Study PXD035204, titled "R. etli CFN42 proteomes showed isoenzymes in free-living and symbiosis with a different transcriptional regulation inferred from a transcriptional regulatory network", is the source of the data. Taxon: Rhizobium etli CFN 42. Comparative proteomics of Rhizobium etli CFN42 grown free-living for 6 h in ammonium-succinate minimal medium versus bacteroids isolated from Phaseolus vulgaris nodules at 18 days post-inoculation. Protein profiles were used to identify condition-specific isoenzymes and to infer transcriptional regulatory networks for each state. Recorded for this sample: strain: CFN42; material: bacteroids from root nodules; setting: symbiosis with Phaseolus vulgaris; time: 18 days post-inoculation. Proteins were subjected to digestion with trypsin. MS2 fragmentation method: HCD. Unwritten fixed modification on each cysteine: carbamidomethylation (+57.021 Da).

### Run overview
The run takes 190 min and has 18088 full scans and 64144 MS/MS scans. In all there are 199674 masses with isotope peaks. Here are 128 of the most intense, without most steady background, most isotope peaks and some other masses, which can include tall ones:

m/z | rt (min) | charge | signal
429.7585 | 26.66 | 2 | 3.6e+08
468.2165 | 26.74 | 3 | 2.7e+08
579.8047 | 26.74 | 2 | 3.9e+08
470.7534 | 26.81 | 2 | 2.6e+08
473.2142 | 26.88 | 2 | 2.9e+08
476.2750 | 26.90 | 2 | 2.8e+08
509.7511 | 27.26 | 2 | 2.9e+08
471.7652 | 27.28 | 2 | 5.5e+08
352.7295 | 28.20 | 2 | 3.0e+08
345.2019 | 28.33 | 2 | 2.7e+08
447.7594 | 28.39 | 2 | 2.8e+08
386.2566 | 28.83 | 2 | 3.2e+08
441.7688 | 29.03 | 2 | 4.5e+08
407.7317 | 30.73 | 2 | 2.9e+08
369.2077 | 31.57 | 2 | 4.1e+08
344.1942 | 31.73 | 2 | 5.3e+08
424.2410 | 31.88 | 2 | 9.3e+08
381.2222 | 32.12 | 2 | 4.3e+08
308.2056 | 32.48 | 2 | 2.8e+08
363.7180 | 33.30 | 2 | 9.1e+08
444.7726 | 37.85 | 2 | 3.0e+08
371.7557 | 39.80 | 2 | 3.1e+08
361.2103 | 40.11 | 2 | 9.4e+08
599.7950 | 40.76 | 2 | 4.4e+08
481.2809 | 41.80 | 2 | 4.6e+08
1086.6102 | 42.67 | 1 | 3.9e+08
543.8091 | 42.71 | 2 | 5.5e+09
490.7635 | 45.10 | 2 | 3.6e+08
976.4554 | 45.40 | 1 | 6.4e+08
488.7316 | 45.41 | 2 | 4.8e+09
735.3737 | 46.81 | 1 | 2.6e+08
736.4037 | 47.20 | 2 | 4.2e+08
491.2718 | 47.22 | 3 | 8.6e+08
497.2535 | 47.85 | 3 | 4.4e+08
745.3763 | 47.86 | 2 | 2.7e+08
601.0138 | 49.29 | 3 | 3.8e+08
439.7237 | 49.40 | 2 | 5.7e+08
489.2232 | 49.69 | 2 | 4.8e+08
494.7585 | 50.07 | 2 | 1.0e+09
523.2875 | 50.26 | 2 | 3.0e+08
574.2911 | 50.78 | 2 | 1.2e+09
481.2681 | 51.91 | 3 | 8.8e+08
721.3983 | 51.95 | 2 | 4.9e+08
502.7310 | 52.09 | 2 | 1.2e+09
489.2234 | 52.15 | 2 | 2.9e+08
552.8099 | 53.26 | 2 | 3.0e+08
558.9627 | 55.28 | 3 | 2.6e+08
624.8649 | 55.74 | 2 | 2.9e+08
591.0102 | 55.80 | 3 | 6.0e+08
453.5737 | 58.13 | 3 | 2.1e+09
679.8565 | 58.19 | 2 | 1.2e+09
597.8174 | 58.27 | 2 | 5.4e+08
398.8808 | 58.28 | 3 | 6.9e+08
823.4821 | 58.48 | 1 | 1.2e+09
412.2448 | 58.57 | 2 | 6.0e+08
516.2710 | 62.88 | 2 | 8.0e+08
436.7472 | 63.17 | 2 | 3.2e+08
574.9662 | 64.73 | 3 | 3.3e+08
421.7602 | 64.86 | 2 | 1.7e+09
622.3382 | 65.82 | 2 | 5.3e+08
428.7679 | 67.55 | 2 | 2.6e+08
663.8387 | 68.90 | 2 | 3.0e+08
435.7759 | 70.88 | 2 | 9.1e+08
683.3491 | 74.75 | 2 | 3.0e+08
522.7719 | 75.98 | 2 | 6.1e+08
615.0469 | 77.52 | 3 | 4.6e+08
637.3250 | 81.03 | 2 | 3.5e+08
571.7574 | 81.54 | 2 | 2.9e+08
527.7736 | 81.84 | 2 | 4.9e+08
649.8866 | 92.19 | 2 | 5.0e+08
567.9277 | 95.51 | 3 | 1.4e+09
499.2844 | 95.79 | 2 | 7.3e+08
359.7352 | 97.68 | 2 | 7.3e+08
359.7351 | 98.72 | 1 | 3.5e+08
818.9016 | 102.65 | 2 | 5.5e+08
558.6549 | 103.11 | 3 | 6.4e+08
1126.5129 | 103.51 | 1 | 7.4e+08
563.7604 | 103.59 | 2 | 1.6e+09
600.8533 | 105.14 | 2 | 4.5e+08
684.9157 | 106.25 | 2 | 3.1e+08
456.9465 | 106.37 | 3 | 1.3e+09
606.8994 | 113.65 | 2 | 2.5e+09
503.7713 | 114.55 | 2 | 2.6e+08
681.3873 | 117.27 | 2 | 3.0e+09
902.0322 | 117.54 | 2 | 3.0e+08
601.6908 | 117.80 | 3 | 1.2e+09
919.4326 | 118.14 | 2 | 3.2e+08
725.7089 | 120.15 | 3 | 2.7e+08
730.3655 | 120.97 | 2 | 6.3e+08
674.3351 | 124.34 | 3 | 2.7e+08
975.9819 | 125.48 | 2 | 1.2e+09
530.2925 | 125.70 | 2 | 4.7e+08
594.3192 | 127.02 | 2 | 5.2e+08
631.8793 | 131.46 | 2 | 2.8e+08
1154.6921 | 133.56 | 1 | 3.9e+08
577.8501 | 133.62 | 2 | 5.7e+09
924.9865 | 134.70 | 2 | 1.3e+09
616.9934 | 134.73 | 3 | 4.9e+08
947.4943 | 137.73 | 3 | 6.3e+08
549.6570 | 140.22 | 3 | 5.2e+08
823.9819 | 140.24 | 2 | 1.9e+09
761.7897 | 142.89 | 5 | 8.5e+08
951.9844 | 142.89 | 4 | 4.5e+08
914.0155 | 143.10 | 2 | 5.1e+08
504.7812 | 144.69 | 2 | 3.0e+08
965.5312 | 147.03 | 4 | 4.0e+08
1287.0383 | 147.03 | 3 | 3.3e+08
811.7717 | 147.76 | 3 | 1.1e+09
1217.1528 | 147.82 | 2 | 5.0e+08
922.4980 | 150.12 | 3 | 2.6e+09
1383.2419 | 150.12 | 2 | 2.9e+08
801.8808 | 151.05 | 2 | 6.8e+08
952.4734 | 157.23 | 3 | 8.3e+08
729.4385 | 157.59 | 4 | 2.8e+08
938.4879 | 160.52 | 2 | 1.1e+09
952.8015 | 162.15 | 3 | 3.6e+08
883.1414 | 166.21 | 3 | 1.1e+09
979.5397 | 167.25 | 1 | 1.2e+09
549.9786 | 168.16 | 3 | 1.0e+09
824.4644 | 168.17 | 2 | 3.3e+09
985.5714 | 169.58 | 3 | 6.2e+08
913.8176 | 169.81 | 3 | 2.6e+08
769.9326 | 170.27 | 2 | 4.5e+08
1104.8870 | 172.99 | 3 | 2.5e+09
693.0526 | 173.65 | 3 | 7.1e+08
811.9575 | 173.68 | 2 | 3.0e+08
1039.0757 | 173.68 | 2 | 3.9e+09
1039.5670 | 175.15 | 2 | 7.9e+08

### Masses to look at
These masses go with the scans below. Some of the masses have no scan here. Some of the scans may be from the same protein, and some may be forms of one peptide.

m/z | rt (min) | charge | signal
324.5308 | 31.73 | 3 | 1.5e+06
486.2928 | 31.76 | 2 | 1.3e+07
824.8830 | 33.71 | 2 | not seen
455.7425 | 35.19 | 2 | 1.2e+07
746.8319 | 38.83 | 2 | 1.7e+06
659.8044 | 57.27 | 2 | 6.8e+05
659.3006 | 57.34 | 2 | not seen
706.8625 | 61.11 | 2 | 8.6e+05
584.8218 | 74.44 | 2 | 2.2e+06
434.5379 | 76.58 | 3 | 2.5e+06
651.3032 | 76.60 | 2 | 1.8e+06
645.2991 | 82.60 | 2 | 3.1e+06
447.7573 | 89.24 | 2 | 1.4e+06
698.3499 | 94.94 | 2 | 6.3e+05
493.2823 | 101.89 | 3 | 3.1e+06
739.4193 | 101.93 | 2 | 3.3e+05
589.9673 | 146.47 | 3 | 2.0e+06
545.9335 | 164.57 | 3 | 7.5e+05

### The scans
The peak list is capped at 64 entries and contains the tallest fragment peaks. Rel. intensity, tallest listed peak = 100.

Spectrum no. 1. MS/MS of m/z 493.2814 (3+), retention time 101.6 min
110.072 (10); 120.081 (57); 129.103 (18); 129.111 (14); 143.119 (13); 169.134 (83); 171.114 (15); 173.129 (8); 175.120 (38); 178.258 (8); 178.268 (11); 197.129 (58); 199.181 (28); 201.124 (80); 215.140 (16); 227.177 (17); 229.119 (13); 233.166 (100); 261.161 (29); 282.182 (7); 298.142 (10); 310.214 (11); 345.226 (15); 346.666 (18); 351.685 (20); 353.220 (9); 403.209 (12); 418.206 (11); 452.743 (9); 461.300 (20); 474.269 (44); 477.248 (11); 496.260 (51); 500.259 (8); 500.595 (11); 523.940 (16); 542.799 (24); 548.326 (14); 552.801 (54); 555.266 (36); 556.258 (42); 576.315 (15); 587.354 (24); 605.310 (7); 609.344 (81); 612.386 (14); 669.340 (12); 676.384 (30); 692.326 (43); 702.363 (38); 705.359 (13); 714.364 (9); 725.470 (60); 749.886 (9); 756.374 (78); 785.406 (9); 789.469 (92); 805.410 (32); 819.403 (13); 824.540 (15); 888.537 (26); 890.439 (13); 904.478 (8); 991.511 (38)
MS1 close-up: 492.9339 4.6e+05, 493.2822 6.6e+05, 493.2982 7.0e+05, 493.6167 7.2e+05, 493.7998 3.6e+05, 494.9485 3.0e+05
Peptide call: FIILSVLHHNER
Est. probability: 99%
Also possible: -
From: Hypothetical conserved protein (RHE_CH00454, Q2KD11)
Marked peaks: imm. H 110.072, imm. F 120.081, y1 175.120, a2 233.166, b2 261.161, y5(2+) 346.666, y6(2+) 403.209, y3 418.206, y7(2+) 452.743, y8(2+) 496.260, y9(2+) 552.801, y4 555.266, y10(2+) 609.344, y5 692.326, y6 805.410, y7 904.478, y8 991.511

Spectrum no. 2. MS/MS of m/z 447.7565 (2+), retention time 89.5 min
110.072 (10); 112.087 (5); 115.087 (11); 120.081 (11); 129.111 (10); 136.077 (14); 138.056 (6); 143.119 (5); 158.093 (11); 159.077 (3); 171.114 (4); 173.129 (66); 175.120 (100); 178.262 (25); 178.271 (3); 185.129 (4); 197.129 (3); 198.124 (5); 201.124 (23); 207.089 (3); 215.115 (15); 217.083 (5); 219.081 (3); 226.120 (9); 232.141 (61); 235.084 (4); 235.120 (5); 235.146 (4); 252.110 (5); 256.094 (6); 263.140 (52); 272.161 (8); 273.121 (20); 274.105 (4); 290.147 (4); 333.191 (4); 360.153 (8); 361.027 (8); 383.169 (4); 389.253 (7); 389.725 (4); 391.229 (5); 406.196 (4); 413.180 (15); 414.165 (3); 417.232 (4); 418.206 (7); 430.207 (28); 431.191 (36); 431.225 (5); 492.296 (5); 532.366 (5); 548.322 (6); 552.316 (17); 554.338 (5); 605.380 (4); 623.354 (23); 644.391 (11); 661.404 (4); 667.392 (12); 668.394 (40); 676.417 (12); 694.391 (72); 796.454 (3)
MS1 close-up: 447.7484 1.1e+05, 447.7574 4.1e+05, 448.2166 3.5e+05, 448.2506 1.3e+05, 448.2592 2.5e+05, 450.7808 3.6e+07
Peptide call: SLAAYLTR
Est. probability: 98%
Also possible: -
From: Riboflavin biosynthesis protein RibD (ribD, Q2KA23)
Marked peaks: imm. R-NH3 112.087, imm. Y 136.077, y1-NH3 158.093, a2 173.129, y1 175.120, b2 201.124, b3 272.161, y3 389.253, y4 552.316, y5 623.354, y6 694.391

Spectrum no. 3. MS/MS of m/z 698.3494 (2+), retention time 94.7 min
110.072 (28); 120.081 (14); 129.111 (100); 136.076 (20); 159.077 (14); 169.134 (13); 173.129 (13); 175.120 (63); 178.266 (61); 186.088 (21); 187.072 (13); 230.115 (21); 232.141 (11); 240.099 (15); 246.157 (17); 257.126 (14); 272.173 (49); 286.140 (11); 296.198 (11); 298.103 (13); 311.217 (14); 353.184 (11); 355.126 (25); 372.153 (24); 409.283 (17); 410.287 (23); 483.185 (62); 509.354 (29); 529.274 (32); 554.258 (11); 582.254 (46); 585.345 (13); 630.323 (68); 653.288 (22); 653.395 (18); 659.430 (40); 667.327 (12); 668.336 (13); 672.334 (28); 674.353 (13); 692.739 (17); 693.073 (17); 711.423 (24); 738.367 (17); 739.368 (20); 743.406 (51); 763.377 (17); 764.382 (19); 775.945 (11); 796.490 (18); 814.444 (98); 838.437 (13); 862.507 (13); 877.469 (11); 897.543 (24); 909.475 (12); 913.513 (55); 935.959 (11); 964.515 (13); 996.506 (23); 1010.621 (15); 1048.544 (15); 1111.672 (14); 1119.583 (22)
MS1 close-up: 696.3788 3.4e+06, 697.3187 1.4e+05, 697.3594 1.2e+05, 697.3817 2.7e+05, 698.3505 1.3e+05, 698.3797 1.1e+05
Peptide call: [-17.0265]-QGEGQVAITGPEAR
Est. probability: 99%
Also possible: -
From: Riboflavin biosynthesis protein RibD (ribD, Q2KA23)
Marked peaks: y1 175.120, y2 246.157, b3 298.103, b4 355.126, internal-GEGQ 372.153, b5 483.185, y5 529.274, a6 554.258, b6 582.254, y6 630.323, b7 653.288, y7 743.406, y8 814.444, y9 913.513

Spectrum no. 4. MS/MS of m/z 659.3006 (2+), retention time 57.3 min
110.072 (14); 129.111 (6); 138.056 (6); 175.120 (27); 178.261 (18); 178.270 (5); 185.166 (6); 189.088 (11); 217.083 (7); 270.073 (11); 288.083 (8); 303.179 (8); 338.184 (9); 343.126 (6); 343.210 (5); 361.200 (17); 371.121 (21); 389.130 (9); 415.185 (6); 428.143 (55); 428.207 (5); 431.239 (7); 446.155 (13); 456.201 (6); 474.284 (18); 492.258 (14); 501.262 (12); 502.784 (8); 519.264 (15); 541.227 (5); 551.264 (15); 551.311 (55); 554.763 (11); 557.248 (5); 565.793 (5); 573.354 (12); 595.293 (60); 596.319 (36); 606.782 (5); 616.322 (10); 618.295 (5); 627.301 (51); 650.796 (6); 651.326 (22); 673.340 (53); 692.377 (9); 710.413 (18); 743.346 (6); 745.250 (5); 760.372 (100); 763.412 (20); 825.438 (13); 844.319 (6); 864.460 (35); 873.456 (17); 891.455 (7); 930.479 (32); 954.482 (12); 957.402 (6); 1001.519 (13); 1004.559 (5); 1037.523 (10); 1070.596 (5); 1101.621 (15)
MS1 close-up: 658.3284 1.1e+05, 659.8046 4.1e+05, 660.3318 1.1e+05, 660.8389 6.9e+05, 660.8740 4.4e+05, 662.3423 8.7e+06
Peptide call: SEM[+15.9949]EDHVIWR
Est. probability: 99%
Also possible: -
From: Hypothetical conserved protein (RHE_CH03908, Q2K3D2)
Marked peaks: imm. H 110.072, y1 175.120, a2 189.088, b2 217.083, y2 361.200, y3 474.284, y8-CH4SO(2+) 519.264, y8(2+) 551.264, y4 573.354, y9-H2O(2+) 606.782, precursor-CH4SO(2+) 627.301, y5 710.413, b6 745.250, y6 825.438, b7 844.319, y7 954.482, b8 957.402, y8-CH4SO 1037.523

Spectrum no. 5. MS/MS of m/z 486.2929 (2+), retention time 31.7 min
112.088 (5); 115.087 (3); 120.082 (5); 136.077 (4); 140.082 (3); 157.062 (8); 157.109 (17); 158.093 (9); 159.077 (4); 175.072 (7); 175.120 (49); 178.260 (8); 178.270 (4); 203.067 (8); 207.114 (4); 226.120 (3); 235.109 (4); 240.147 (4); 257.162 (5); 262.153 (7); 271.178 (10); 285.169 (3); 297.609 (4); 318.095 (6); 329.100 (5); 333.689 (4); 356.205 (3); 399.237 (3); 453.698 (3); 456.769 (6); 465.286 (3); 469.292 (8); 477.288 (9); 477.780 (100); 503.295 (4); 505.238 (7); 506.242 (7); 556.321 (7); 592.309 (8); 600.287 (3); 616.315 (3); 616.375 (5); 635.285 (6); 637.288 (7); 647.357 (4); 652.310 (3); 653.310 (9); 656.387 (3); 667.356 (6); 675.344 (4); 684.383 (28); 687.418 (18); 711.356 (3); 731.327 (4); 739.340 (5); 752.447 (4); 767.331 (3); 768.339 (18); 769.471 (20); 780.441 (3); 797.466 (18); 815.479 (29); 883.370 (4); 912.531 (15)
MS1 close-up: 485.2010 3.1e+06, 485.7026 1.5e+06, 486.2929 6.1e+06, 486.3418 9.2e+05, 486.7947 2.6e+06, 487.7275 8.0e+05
Peptide call: RQAISQIR
Est. probability: 99%
Also possible: -
From: Large ribosomal subunit protein bL17 (rplQ, Q2K9J1)
Marked peaks: imm. R-NH3 112.088, y1-H2O 157.109, y1-NH3 158.093, y1 175.120, y2-NH3 271.178, b2 285.169, b6-H2O(2+) 333.689, b3 356.205, b7(2+) 399.237, b4 469.292, precursor-H2O(2+) 477.288, precursor-NH3(2+) 477.780, y4 503.295, b5 556.321, y5 616.375, a6 656.387, b6-NH3 667.356, b6 684.383, y6 687.418, a7 769.471, b7-NH3 780.441, b7 797.466, y7 815.479
Probably co-isolated: SDDFNESR (2+), giving b2 203.067, y2 262.153, b3 318.095, y4 505.238, y5 652.310, y6 767.331

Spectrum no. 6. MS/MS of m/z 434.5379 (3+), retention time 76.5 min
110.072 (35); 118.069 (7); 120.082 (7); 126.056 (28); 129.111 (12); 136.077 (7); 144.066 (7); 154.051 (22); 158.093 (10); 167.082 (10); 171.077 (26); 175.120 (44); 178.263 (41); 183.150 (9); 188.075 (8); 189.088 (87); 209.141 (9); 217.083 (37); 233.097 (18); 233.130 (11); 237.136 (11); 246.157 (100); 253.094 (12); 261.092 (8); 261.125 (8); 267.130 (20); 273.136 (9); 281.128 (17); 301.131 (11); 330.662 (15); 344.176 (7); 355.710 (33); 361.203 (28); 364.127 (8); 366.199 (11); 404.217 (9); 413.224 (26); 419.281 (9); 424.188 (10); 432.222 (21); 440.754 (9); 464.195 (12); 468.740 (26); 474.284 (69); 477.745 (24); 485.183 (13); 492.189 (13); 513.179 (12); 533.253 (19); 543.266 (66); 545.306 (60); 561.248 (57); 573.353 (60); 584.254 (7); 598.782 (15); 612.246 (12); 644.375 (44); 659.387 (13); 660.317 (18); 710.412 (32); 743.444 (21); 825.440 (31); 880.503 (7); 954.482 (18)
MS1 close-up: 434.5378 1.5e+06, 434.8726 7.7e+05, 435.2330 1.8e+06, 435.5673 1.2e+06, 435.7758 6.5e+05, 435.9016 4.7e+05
Relative to scan 4, the neutral mass is about 15.99 Da lighter. Recurring here: that scan's b2, y1, y2, y3, y4, y5, y6 and y7. Moved by the same mass, divided by the ion's charge: scan 4's y8(2+) to 543.266.
Peptide call: SEMEDHVIWR
Est. probability: 99%
Also possible: -
From: Hypothetical conserved protein (RHE_CH03908, Q2K3D2)
Marked peaks: imm. H 110.072, y1-NH3 158.093, y1 175.120, a2 189.088, internal-HV-CO 209.141, b2 217.083, internal-EM-CO 233.097, internal-HV 237.136, internal-DH 253.094, internal-EM 261.092, y2-NH3 344.176, y5(2+) 355.710, y2 361.203, y6-H2O(2+) 404.217, y6(2+) 413.224, y7-H2O(2+) 468.740, y3 474.284, y7(2+) 477.745, internal-MEDH 513.179, y8(2+) 543.266, y4 573.353, y9-H2O(2+) 598.782, y5 710.412, y6 825.440, y7 954.482

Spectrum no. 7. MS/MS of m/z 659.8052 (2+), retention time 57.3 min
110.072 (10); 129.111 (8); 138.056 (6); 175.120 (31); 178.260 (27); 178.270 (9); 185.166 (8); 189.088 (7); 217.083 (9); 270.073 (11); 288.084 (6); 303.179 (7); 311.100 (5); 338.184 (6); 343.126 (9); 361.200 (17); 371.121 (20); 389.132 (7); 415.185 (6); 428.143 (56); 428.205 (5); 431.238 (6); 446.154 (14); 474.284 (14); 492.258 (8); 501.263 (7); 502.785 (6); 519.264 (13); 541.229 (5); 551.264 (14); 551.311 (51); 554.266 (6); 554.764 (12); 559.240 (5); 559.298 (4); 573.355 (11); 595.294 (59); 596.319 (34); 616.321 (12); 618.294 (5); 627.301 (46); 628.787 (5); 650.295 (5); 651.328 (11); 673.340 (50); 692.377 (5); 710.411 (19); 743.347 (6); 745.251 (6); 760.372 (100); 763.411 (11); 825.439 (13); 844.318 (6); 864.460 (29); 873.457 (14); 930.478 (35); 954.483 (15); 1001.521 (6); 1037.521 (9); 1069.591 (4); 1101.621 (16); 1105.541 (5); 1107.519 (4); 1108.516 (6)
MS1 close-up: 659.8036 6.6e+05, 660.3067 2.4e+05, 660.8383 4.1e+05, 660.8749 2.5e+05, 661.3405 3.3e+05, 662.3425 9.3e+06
Peptide call: SEM[+15.9949]EDHVIWR picked at isotope +1
Est. probability: 99%
Also possible: -
From: Hypothetical conserved protein (RHE_CH03908, Q2K3D2)
Marked peaks: imm. H 110.072, y1 175.120, a2 189.088, b2 217.083, y2 361.200, y3 474.284, y8-CH4SO(2+) 519.264, y8(2+) 551.264, y4 573.355, precursor-CH4SO(2+) 627.301, precursor-H2O(2+) 650.295, y5 710.411, b6 745.251, y6 825.439, b7 844.318, y7 954.483, y8-CH4SO 1037.521

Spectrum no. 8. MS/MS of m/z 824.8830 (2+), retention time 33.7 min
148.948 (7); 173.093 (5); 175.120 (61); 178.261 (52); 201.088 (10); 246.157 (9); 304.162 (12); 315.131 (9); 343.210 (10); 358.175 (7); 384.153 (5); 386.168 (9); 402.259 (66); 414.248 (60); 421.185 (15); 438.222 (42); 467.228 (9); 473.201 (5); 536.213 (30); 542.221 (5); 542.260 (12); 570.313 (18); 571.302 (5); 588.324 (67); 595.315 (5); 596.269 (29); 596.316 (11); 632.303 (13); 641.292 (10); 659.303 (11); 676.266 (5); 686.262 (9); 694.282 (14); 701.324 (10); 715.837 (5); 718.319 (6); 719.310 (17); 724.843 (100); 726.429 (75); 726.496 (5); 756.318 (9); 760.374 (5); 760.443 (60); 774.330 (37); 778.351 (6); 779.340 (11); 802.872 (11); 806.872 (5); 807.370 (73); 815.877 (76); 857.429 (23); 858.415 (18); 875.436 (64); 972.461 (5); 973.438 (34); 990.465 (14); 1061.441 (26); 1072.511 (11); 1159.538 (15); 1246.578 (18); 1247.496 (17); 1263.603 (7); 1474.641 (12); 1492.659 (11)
Peptide call: AEGGASSVDATDADARR
Est. probability: 99%
Also possible: -
From: Riboflavin biosynthesis protein RibD (ribD, Q2KA23)
Marked peaks: a2 173.093, y1 175.120, b2 201.088, b4 315.131, a5 358.175, b5 386.168, y3 402.259, y8(2+) 438.222, b6 473.201, b7-H2O 542.221, y5-H2O 570.313, y5-NH3 571.302, y5 588.324, y12(2+) 632.303, b8-H2O 641.292, b8 659.303, y15-H2O(2+) 715.837, y15(2+) 724.843, b9-H2O 756.318, b9 774.330, precursor-H2O(2+) 815.877, y8-H2O 857.429, y8-NH3 858.415, y8 875.436, y9-H2O 972.461, y9-NH3 973.438, y9 990.465, b12 1061.441, y10-NH3 1072.511, y11-NH3 1159.538, y12-NH3 1246.578, y12 1263.603, b16 1474.641

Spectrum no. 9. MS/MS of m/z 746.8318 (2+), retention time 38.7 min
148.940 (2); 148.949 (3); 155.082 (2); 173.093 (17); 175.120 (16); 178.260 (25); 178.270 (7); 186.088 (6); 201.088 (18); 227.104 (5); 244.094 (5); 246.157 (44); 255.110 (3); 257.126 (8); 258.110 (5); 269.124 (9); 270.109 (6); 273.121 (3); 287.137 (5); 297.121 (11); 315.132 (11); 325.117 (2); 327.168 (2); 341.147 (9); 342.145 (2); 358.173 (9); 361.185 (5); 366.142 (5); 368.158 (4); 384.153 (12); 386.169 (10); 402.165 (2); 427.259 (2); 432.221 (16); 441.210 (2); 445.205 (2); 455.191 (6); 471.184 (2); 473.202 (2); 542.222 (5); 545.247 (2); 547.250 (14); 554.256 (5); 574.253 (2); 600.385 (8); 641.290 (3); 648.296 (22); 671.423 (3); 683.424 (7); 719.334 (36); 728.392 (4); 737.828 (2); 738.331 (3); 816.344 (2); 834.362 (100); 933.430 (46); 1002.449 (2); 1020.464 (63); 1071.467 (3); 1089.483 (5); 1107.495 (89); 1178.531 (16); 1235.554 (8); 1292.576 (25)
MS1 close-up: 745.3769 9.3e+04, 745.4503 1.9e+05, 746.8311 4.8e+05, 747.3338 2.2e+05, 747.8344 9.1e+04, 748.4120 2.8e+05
Against scan 8, this peptide measures about 156.10 Da lighter. The peaks in common include scan 8's b2, b4, b5, b6 and y1. Moved by the same mass: that scan's y3 to 246.157 (y2 here), y5 to 432.221 (y4 here), y8 to 719.334 (y7 here), y9 to 834.362 (y8 here), y12 to 1107.495 (y11 here).
Peptide call: AEGGASSVDATDADAR
Est. probability: 99%
Also possible: -
From: Riboflavin biosynthesis protein RibD (ribD, Q2KA23)
Marked peaks: a2 173.093, y1 175.120, internal-GGA 186.088, b2 201.088, internal-EGG 244.094, y2 246.157, b3 258.110, internal-GGAS 273.121, a4 287.137, b4-H2O 297.121, b4 315.132, a5 358.173, y3 361.185, b5-H2O 368.158, b5 386.169, y4 432.221, a6 445.205, b6-H2O 455.191, b6 473.202, b7-H2O 542.222, y11-H2O(2+) 545.247, y5 547.250, y11(2+) 554.256, b8-H2O 641.290, y6 648.296, y7 719.334, precursor-H2O(2+) 737.828, precursor-H2O(2+) isotope 738.331, y8-H2O 816.344, y8 834.362, y9 933.430, y10-H2O 1002.449, y10 1020.464, y11-H2O 1089.483, y11 1107.495, y12 1178.531, y13 1235.554, y14 1292.576

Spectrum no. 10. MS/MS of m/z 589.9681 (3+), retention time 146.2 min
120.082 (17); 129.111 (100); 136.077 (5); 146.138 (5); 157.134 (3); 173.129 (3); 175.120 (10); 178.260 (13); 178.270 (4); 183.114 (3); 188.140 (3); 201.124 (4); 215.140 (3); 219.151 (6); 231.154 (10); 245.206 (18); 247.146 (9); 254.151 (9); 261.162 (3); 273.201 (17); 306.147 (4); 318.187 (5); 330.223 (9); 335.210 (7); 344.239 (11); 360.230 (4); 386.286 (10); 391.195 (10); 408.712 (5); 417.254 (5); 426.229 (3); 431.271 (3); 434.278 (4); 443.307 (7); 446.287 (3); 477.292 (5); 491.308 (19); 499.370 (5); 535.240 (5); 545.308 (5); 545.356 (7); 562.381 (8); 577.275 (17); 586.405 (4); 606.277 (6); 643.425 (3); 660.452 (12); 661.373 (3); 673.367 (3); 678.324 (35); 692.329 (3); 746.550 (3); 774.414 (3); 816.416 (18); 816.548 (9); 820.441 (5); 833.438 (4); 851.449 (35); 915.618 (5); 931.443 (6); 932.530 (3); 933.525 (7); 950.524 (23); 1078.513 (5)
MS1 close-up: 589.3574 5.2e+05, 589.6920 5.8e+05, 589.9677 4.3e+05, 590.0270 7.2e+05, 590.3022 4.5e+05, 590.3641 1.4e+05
Peptide call: LSAITGFFDPLAGQHHG
Est. probability: 90%
Also possible: -
From: Hypothetical conserved protein (RHE_CH00454, Q2KD11)
Marked peaks: imm. F 120.082, a2 173.129, b2-H2O 183.114, b2 201.124, b3-H2O 254.151, y8(2+) 408.712, y5 535.240, y6 606.277, y13(2+) 692.329, y8 816.416, y9 931.443, y10 1078.513

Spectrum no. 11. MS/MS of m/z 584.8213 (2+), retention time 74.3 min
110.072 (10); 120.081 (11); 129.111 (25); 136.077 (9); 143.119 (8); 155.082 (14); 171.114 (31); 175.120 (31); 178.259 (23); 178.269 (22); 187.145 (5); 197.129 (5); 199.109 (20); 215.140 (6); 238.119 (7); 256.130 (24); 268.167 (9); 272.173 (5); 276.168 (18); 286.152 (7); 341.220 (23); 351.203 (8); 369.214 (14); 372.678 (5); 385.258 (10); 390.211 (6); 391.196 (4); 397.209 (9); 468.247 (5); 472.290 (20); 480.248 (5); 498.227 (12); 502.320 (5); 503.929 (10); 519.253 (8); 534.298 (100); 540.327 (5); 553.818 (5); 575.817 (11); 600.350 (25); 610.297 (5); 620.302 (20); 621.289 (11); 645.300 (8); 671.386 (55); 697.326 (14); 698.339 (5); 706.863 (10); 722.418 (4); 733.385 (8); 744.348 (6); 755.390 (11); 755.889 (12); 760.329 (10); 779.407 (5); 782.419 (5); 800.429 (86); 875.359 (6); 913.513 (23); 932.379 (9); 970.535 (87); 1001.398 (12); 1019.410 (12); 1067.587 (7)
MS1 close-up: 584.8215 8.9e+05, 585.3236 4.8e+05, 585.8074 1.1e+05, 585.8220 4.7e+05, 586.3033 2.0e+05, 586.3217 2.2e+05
Peptide call: TPGLEAQSPIR
Est. probability: 99%
Also possible: -
From: Riboflavin biosynthesis protein RibD (ribD, Q2KA23)
Marked peaks: internal-PG 155.082, a2 171.114, y1 175.120, b2 199.109, b3-H2O 238.119, b3 256.130, internal-PGL 268.167, a4 341.220, b4-H2O 351.203, b4 369.214, y3 385.258, internal-PGLE 397.209, internal-PGLEA 468.247, y4 472.290, b5-H2O 480.248, y10(2+) 534.298, precursor-H2O(2+) 575.817, y5 600.350, y6 671.386, y7-H2O 782.419, y7 800.429, y8 913.513, y9 970.535, y10 1067.587

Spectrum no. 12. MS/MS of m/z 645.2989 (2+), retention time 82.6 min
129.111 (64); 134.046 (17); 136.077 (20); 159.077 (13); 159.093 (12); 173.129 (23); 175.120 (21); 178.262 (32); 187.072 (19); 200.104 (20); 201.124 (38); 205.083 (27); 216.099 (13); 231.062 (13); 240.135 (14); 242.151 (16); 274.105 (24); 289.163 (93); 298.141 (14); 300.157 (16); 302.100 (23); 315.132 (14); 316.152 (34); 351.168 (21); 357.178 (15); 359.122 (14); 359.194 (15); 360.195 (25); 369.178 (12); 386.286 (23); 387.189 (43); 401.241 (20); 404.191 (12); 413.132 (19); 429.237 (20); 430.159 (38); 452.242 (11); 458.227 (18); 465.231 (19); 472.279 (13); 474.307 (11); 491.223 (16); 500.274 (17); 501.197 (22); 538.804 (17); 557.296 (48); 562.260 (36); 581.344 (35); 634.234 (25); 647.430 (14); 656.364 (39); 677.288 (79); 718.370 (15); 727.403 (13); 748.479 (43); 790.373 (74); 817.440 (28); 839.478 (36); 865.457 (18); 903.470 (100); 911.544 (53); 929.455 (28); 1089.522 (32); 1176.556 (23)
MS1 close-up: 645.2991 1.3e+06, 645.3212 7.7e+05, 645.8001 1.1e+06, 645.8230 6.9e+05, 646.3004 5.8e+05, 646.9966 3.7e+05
Peptide call: VTDIQVAQDDAD
Est. probability: 99%
Also possible: -
From: Hypothetical conserved protein (RHE_CH03908, Q2K3D2)
Marked peaks: y1 134.046, a2 173.129, y2-H2O 187.072, b2 201.124, y2 205.083, b3-H2O 298.141, y3-H2O 302.100, b3 316.152, a4 401.241, b4 429.237, b5 557.296, y6 634.234, b6 656.364, b7 727.403

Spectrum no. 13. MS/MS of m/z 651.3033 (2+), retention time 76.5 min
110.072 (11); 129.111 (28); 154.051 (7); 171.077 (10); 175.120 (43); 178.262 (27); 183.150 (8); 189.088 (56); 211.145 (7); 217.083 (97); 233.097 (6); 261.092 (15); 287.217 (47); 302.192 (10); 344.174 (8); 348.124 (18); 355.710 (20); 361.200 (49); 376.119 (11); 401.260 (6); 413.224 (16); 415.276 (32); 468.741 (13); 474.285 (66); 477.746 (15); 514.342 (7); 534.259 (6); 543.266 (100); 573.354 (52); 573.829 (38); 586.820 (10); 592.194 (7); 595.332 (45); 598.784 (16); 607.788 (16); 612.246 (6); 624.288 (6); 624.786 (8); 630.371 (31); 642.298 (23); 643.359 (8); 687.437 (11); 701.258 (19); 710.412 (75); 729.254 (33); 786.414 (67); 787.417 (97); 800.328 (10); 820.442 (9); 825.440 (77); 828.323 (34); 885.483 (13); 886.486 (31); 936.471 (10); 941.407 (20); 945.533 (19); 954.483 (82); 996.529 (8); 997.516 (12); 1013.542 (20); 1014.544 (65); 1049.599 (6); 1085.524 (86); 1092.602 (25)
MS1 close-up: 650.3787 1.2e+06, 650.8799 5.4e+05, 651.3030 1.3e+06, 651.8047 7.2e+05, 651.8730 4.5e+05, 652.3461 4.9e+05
Same neutral mass as scan 6, in a different charge state and at about the same time. Shared peaks include scan 6's y4, y5, y5(2+), y6, y6(2+), y7, y7(2+) and y8(2+).
Peptide call: SEMEDHVIWR
Est. probability: 99%
Also possible: -
From: Hypothetical conserved protein (RHE_CH03908, Q2K3D2)
Marked peaks: imm. H 110.072, y1 175.120, a2 189.088, b2 217.083, internal-EM-CO 233.097, internal-EM 261.092, y2-NH3 344.174, b3 348.124, y5(2+) 355.710, y2 361.200, internal-MED 376.119, y6(2+) 413.224, y7-H2O(2+) 468.741, y3 474.285, y7(2+) 477.746, y8-H2O(2+) 534.259, y8(2+) 543.266, y4 573.354, b5 592.194, y9-H2O(2+) 598.784, y9(2+) 607.788, precursor-H2O(2+) 642.298, a6 701.258, y5 710.412, b6 729.254, a7 800.328, y6 825.440, b7 828.323, y7-H2O 936.471, b8 941.407, y7 954.483, y8 1085.524

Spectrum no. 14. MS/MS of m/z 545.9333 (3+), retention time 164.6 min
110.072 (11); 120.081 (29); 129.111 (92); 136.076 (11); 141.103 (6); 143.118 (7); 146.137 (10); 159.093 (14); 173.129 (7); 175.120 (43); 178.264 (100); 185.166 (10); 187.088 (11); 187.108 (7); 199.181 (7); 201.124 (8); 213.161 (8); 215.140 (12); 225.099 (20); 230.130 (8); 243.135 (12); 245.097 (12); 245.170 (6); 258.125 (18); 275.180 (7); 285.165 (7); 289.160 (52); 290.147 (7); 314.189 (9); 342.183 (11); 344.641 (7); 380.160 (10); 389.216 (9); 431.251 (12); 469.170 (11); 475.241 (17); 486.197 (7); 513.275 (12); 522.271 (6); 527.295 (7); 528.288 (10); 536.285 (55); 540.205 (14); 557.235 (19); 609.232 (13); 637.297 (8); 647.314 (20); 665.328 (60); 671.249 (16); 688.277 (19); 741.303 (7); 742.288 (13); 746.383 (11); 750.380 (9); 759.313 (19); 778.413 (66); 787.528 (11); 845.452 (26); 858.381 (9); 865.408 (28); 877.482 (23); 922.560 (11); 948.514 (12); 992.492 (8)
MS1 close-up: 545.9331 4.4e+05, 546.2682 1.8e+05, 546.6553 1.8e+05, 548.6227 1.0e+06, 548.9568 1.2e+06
Peptide call: QGDNAAMAVIEFVDR
Est. probability: 99%
Also possible: -
From: Large ribosomal subunit protein bL17 (rplQ, Q2K9J1)
Marked peaks: imm. F 120.081, y1 175.120, internal-VI-CO 185.166, internal-VI 213.161, internal-IE-CO 215.140, internal-IE 243.135, y2 290.147, y3 389.216, b5-NH3 469.170, b5 486.197, y4 536.285, b6-NH3 540.205, b6 557.235, y5-H2O 647.314, y5 665.328, b7-NH3 671.249, b7 688.277, b8-H2O 741.303, b8-NH3 742.288, b8 759.313, y6 778.413, b9 858.381, y7 877.482, y8 948.514

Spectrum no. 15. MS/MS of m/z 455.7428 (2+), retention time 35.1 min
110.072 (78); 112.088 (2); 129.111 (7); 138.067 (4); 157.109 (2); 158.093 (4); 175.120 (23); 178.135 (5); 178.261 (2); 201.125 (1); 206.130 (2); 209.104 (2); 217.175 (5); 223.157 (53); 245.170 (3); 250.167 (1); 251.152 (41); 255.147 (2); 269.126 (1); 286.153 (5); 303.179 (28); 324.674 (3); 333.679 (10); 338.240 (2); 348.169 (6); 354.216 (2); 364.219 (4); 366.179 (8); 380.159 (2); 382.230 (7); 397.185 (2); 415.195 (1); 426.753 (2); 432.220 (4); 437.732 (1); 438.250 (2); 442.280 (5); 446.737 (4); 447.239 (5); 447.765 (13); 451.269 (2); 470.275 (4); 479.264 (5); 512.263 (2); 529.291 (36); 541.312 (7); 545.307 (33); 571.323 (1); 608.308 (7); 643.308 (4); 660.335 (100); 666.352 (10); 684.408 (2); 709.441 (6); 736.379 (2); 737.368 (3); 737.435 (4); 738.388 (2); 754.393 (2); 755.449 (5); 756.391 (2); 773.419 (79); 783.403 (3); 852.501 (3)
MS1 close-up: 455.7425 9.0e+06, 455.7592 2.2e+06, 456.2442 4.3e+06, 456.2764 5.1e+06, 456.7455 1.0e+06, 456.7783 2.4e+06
Peptide call: HLDIEQR
Est. probability: 99%
Also possible: -
From: Hypothetical conserved protein (RHE_CH03908, Q2K3D2)
Marked peaks: imm. H 110.072, imm. R-NH3 112.088, y1-H2O 157.109, y1-NH3 158.093, y1 175.120, a2 223.157, b2 251.152, y2-NH3 286.153, y2 303.179, b3-H2O 348.169, b3 366.179, y3-NH3 415.195, y3 432.220, precursor-H2O(2+) 446.737, a4 451.269, b4 479.264, y4 545.307, b5 608.308, y5-NH3 643.308, y5 660.335, y6-NH3 756.391, y6 773.419
Probably co-isolated: RAIEAPVR (2+), giving y4 442.280, b4 470.275, b5 541.312, y5 571.323, y6 684.408, b7 737.435, y7 755.449

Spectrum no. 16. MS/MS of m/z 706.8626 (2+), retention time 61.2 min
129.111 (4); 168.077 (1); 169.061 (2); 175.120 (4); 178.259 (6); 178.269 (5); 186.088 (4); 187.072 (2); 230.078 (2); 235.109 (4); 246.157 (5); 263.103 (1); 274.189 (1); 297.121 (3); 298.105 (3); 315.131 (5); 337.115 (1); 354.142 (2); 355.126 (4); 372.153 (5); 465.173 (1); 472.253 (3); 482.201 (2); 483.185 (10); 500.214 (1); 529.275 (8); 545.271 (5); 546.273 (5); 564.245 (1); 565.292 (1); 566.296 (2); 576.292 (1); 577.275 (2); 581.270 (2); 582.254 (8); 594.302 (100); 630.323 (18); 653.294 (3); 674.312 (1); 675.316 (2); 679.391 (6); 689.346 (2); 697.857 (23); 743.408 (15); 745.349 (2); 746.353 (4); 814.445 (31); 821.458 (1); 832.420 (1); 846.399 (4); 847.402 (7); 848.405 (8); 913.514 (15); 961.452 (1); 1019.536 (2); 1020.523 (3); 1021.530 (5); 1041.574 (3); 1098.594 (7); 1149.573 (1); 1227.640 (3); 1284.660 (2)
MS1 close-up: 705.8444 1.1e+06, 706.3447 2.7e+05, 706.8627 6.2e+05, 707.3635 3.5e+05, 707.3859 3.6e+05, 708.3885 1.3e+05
Against scan 3, this peptide measures about 17.03 Da heavier. The peaks in common include that scan's y1, y2, y5, y6, y7, y8 and y9. Moved by the same mass: scan 3's b3 to 315.131, b4 to 372.153, b5 to 500.214.
Peptide call: QGEGQVAITGPEAR
Est. probability: 99%
Also possible: -
From: Riboflavin biosynthesis protein RibD (ribD, Q2KA23)
Marked peaks: b2-H2O 168.077, b2-NH3 169.061, y1 175.120, b2 186.088, internal-GE 187.072, y2 246.157, b3-H2O 297.121, b3-NH3 298.105, b3 315.131, b4-H2O 354.142, b4-NH3 355.126, b4 372.153, y4 472.253, b5-H2O 482.201, b5-NH3 483.185, b5 500.214, y5 529.275, b6-H2O 581.270, b6-NH3 582.254, y6 630.323, b7-NH3 653.294, precursor-H2O(2+) 697.857, y7 743.408, y8 814.445, y9 913.514, b11-H2O 1020.523, y10 1041.574, y11 1098.594, y12 1227.640, y13 1284.660

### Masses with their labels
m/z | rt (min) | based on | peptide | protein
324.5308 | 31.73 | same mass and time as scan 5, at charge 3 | RQAISQIR | rplQ
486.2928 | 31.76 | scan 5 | RQAISQIR | rplQ
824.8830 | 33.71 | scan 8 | AEGGASSVDATDADARR | ribD
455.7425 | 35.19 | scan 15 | HLDIEQR | Hypothetical conserved protein (Q2K3D2)
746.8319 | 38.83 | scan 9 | AEGGASSVDATDADAR | ribD
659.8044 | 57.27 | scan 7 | SEM[+15.9949]EDHVIWR picked at isotope +1 | Hypothetical conserved protein (Q2K3D2)
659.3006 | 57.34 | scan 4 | SEM[+15.9949]EDHVIWR | Hypothetical conserved protein (Q2K3D2)
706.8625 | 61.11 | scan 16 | QGEGQVAITGPEAR | ribD
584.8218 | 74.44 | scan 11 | TPGLEAQSPIR | ribD
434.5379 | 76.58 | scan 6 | SEMEDHVIWR | Hypothetical conserved protein (Q2K3D2)
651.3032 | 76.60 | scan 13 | SEMEDHVIWR | Hypothetical conserved protein (Q2K3D2)
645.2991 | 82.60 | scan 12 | VTDIQVAQDDAD | Hypothetical conserved protein (Q2K3D2)
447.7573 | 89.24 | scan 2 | SLAAYLTR | ribD
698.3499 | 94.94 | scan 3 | [-17.0265]-QGEGQVAITGPEAR | ribD
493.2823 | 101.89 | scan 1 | FIILSVLHHNER | Hypothetical conserved protein (Q2KD11)
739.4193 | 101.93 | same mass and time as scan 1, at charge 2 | FIILSVLHHNER | Hypothetical conserved protein (Q2KD11)
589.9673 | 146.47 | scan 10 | LSAITGFFDPLAGQHHG | Hypothetical conserved protein (Q2KD11)
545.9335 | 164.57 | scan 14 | QGDNAAMAVIEFVDR | rplQ

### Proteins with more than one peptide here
- Scans 1 and 10: 2 peptides of Hypothetical conserved protein (RHE_CH00454, Q2KD11). These scans cover residues 64-75 and 104-120 of its 120 residues.
- Scans 2, 3, 8, 9, 11 and 16: 5 peptides of Riboflavin biosynthesis protein RibD (ribD, Q2KA23). These scans cover residues 138-145, 168-181, 212-222 and 318-334 of its 435 residues.
- Scans 4, 6, 7, 12, 13 and 15: 3 peptides of Hypothetical conserved protein (RHE_CH03908, Q2K3D2). These scans cover residues 94-100, 118-127 and 150-161 of its 161 residues.
- Scans 5 and 14: 2 peptides of Large ribosomal subunit protein bL17 (rplQ, Q2K9J1). These scans cover residues 64-71 and 104-118 of its 140 residues.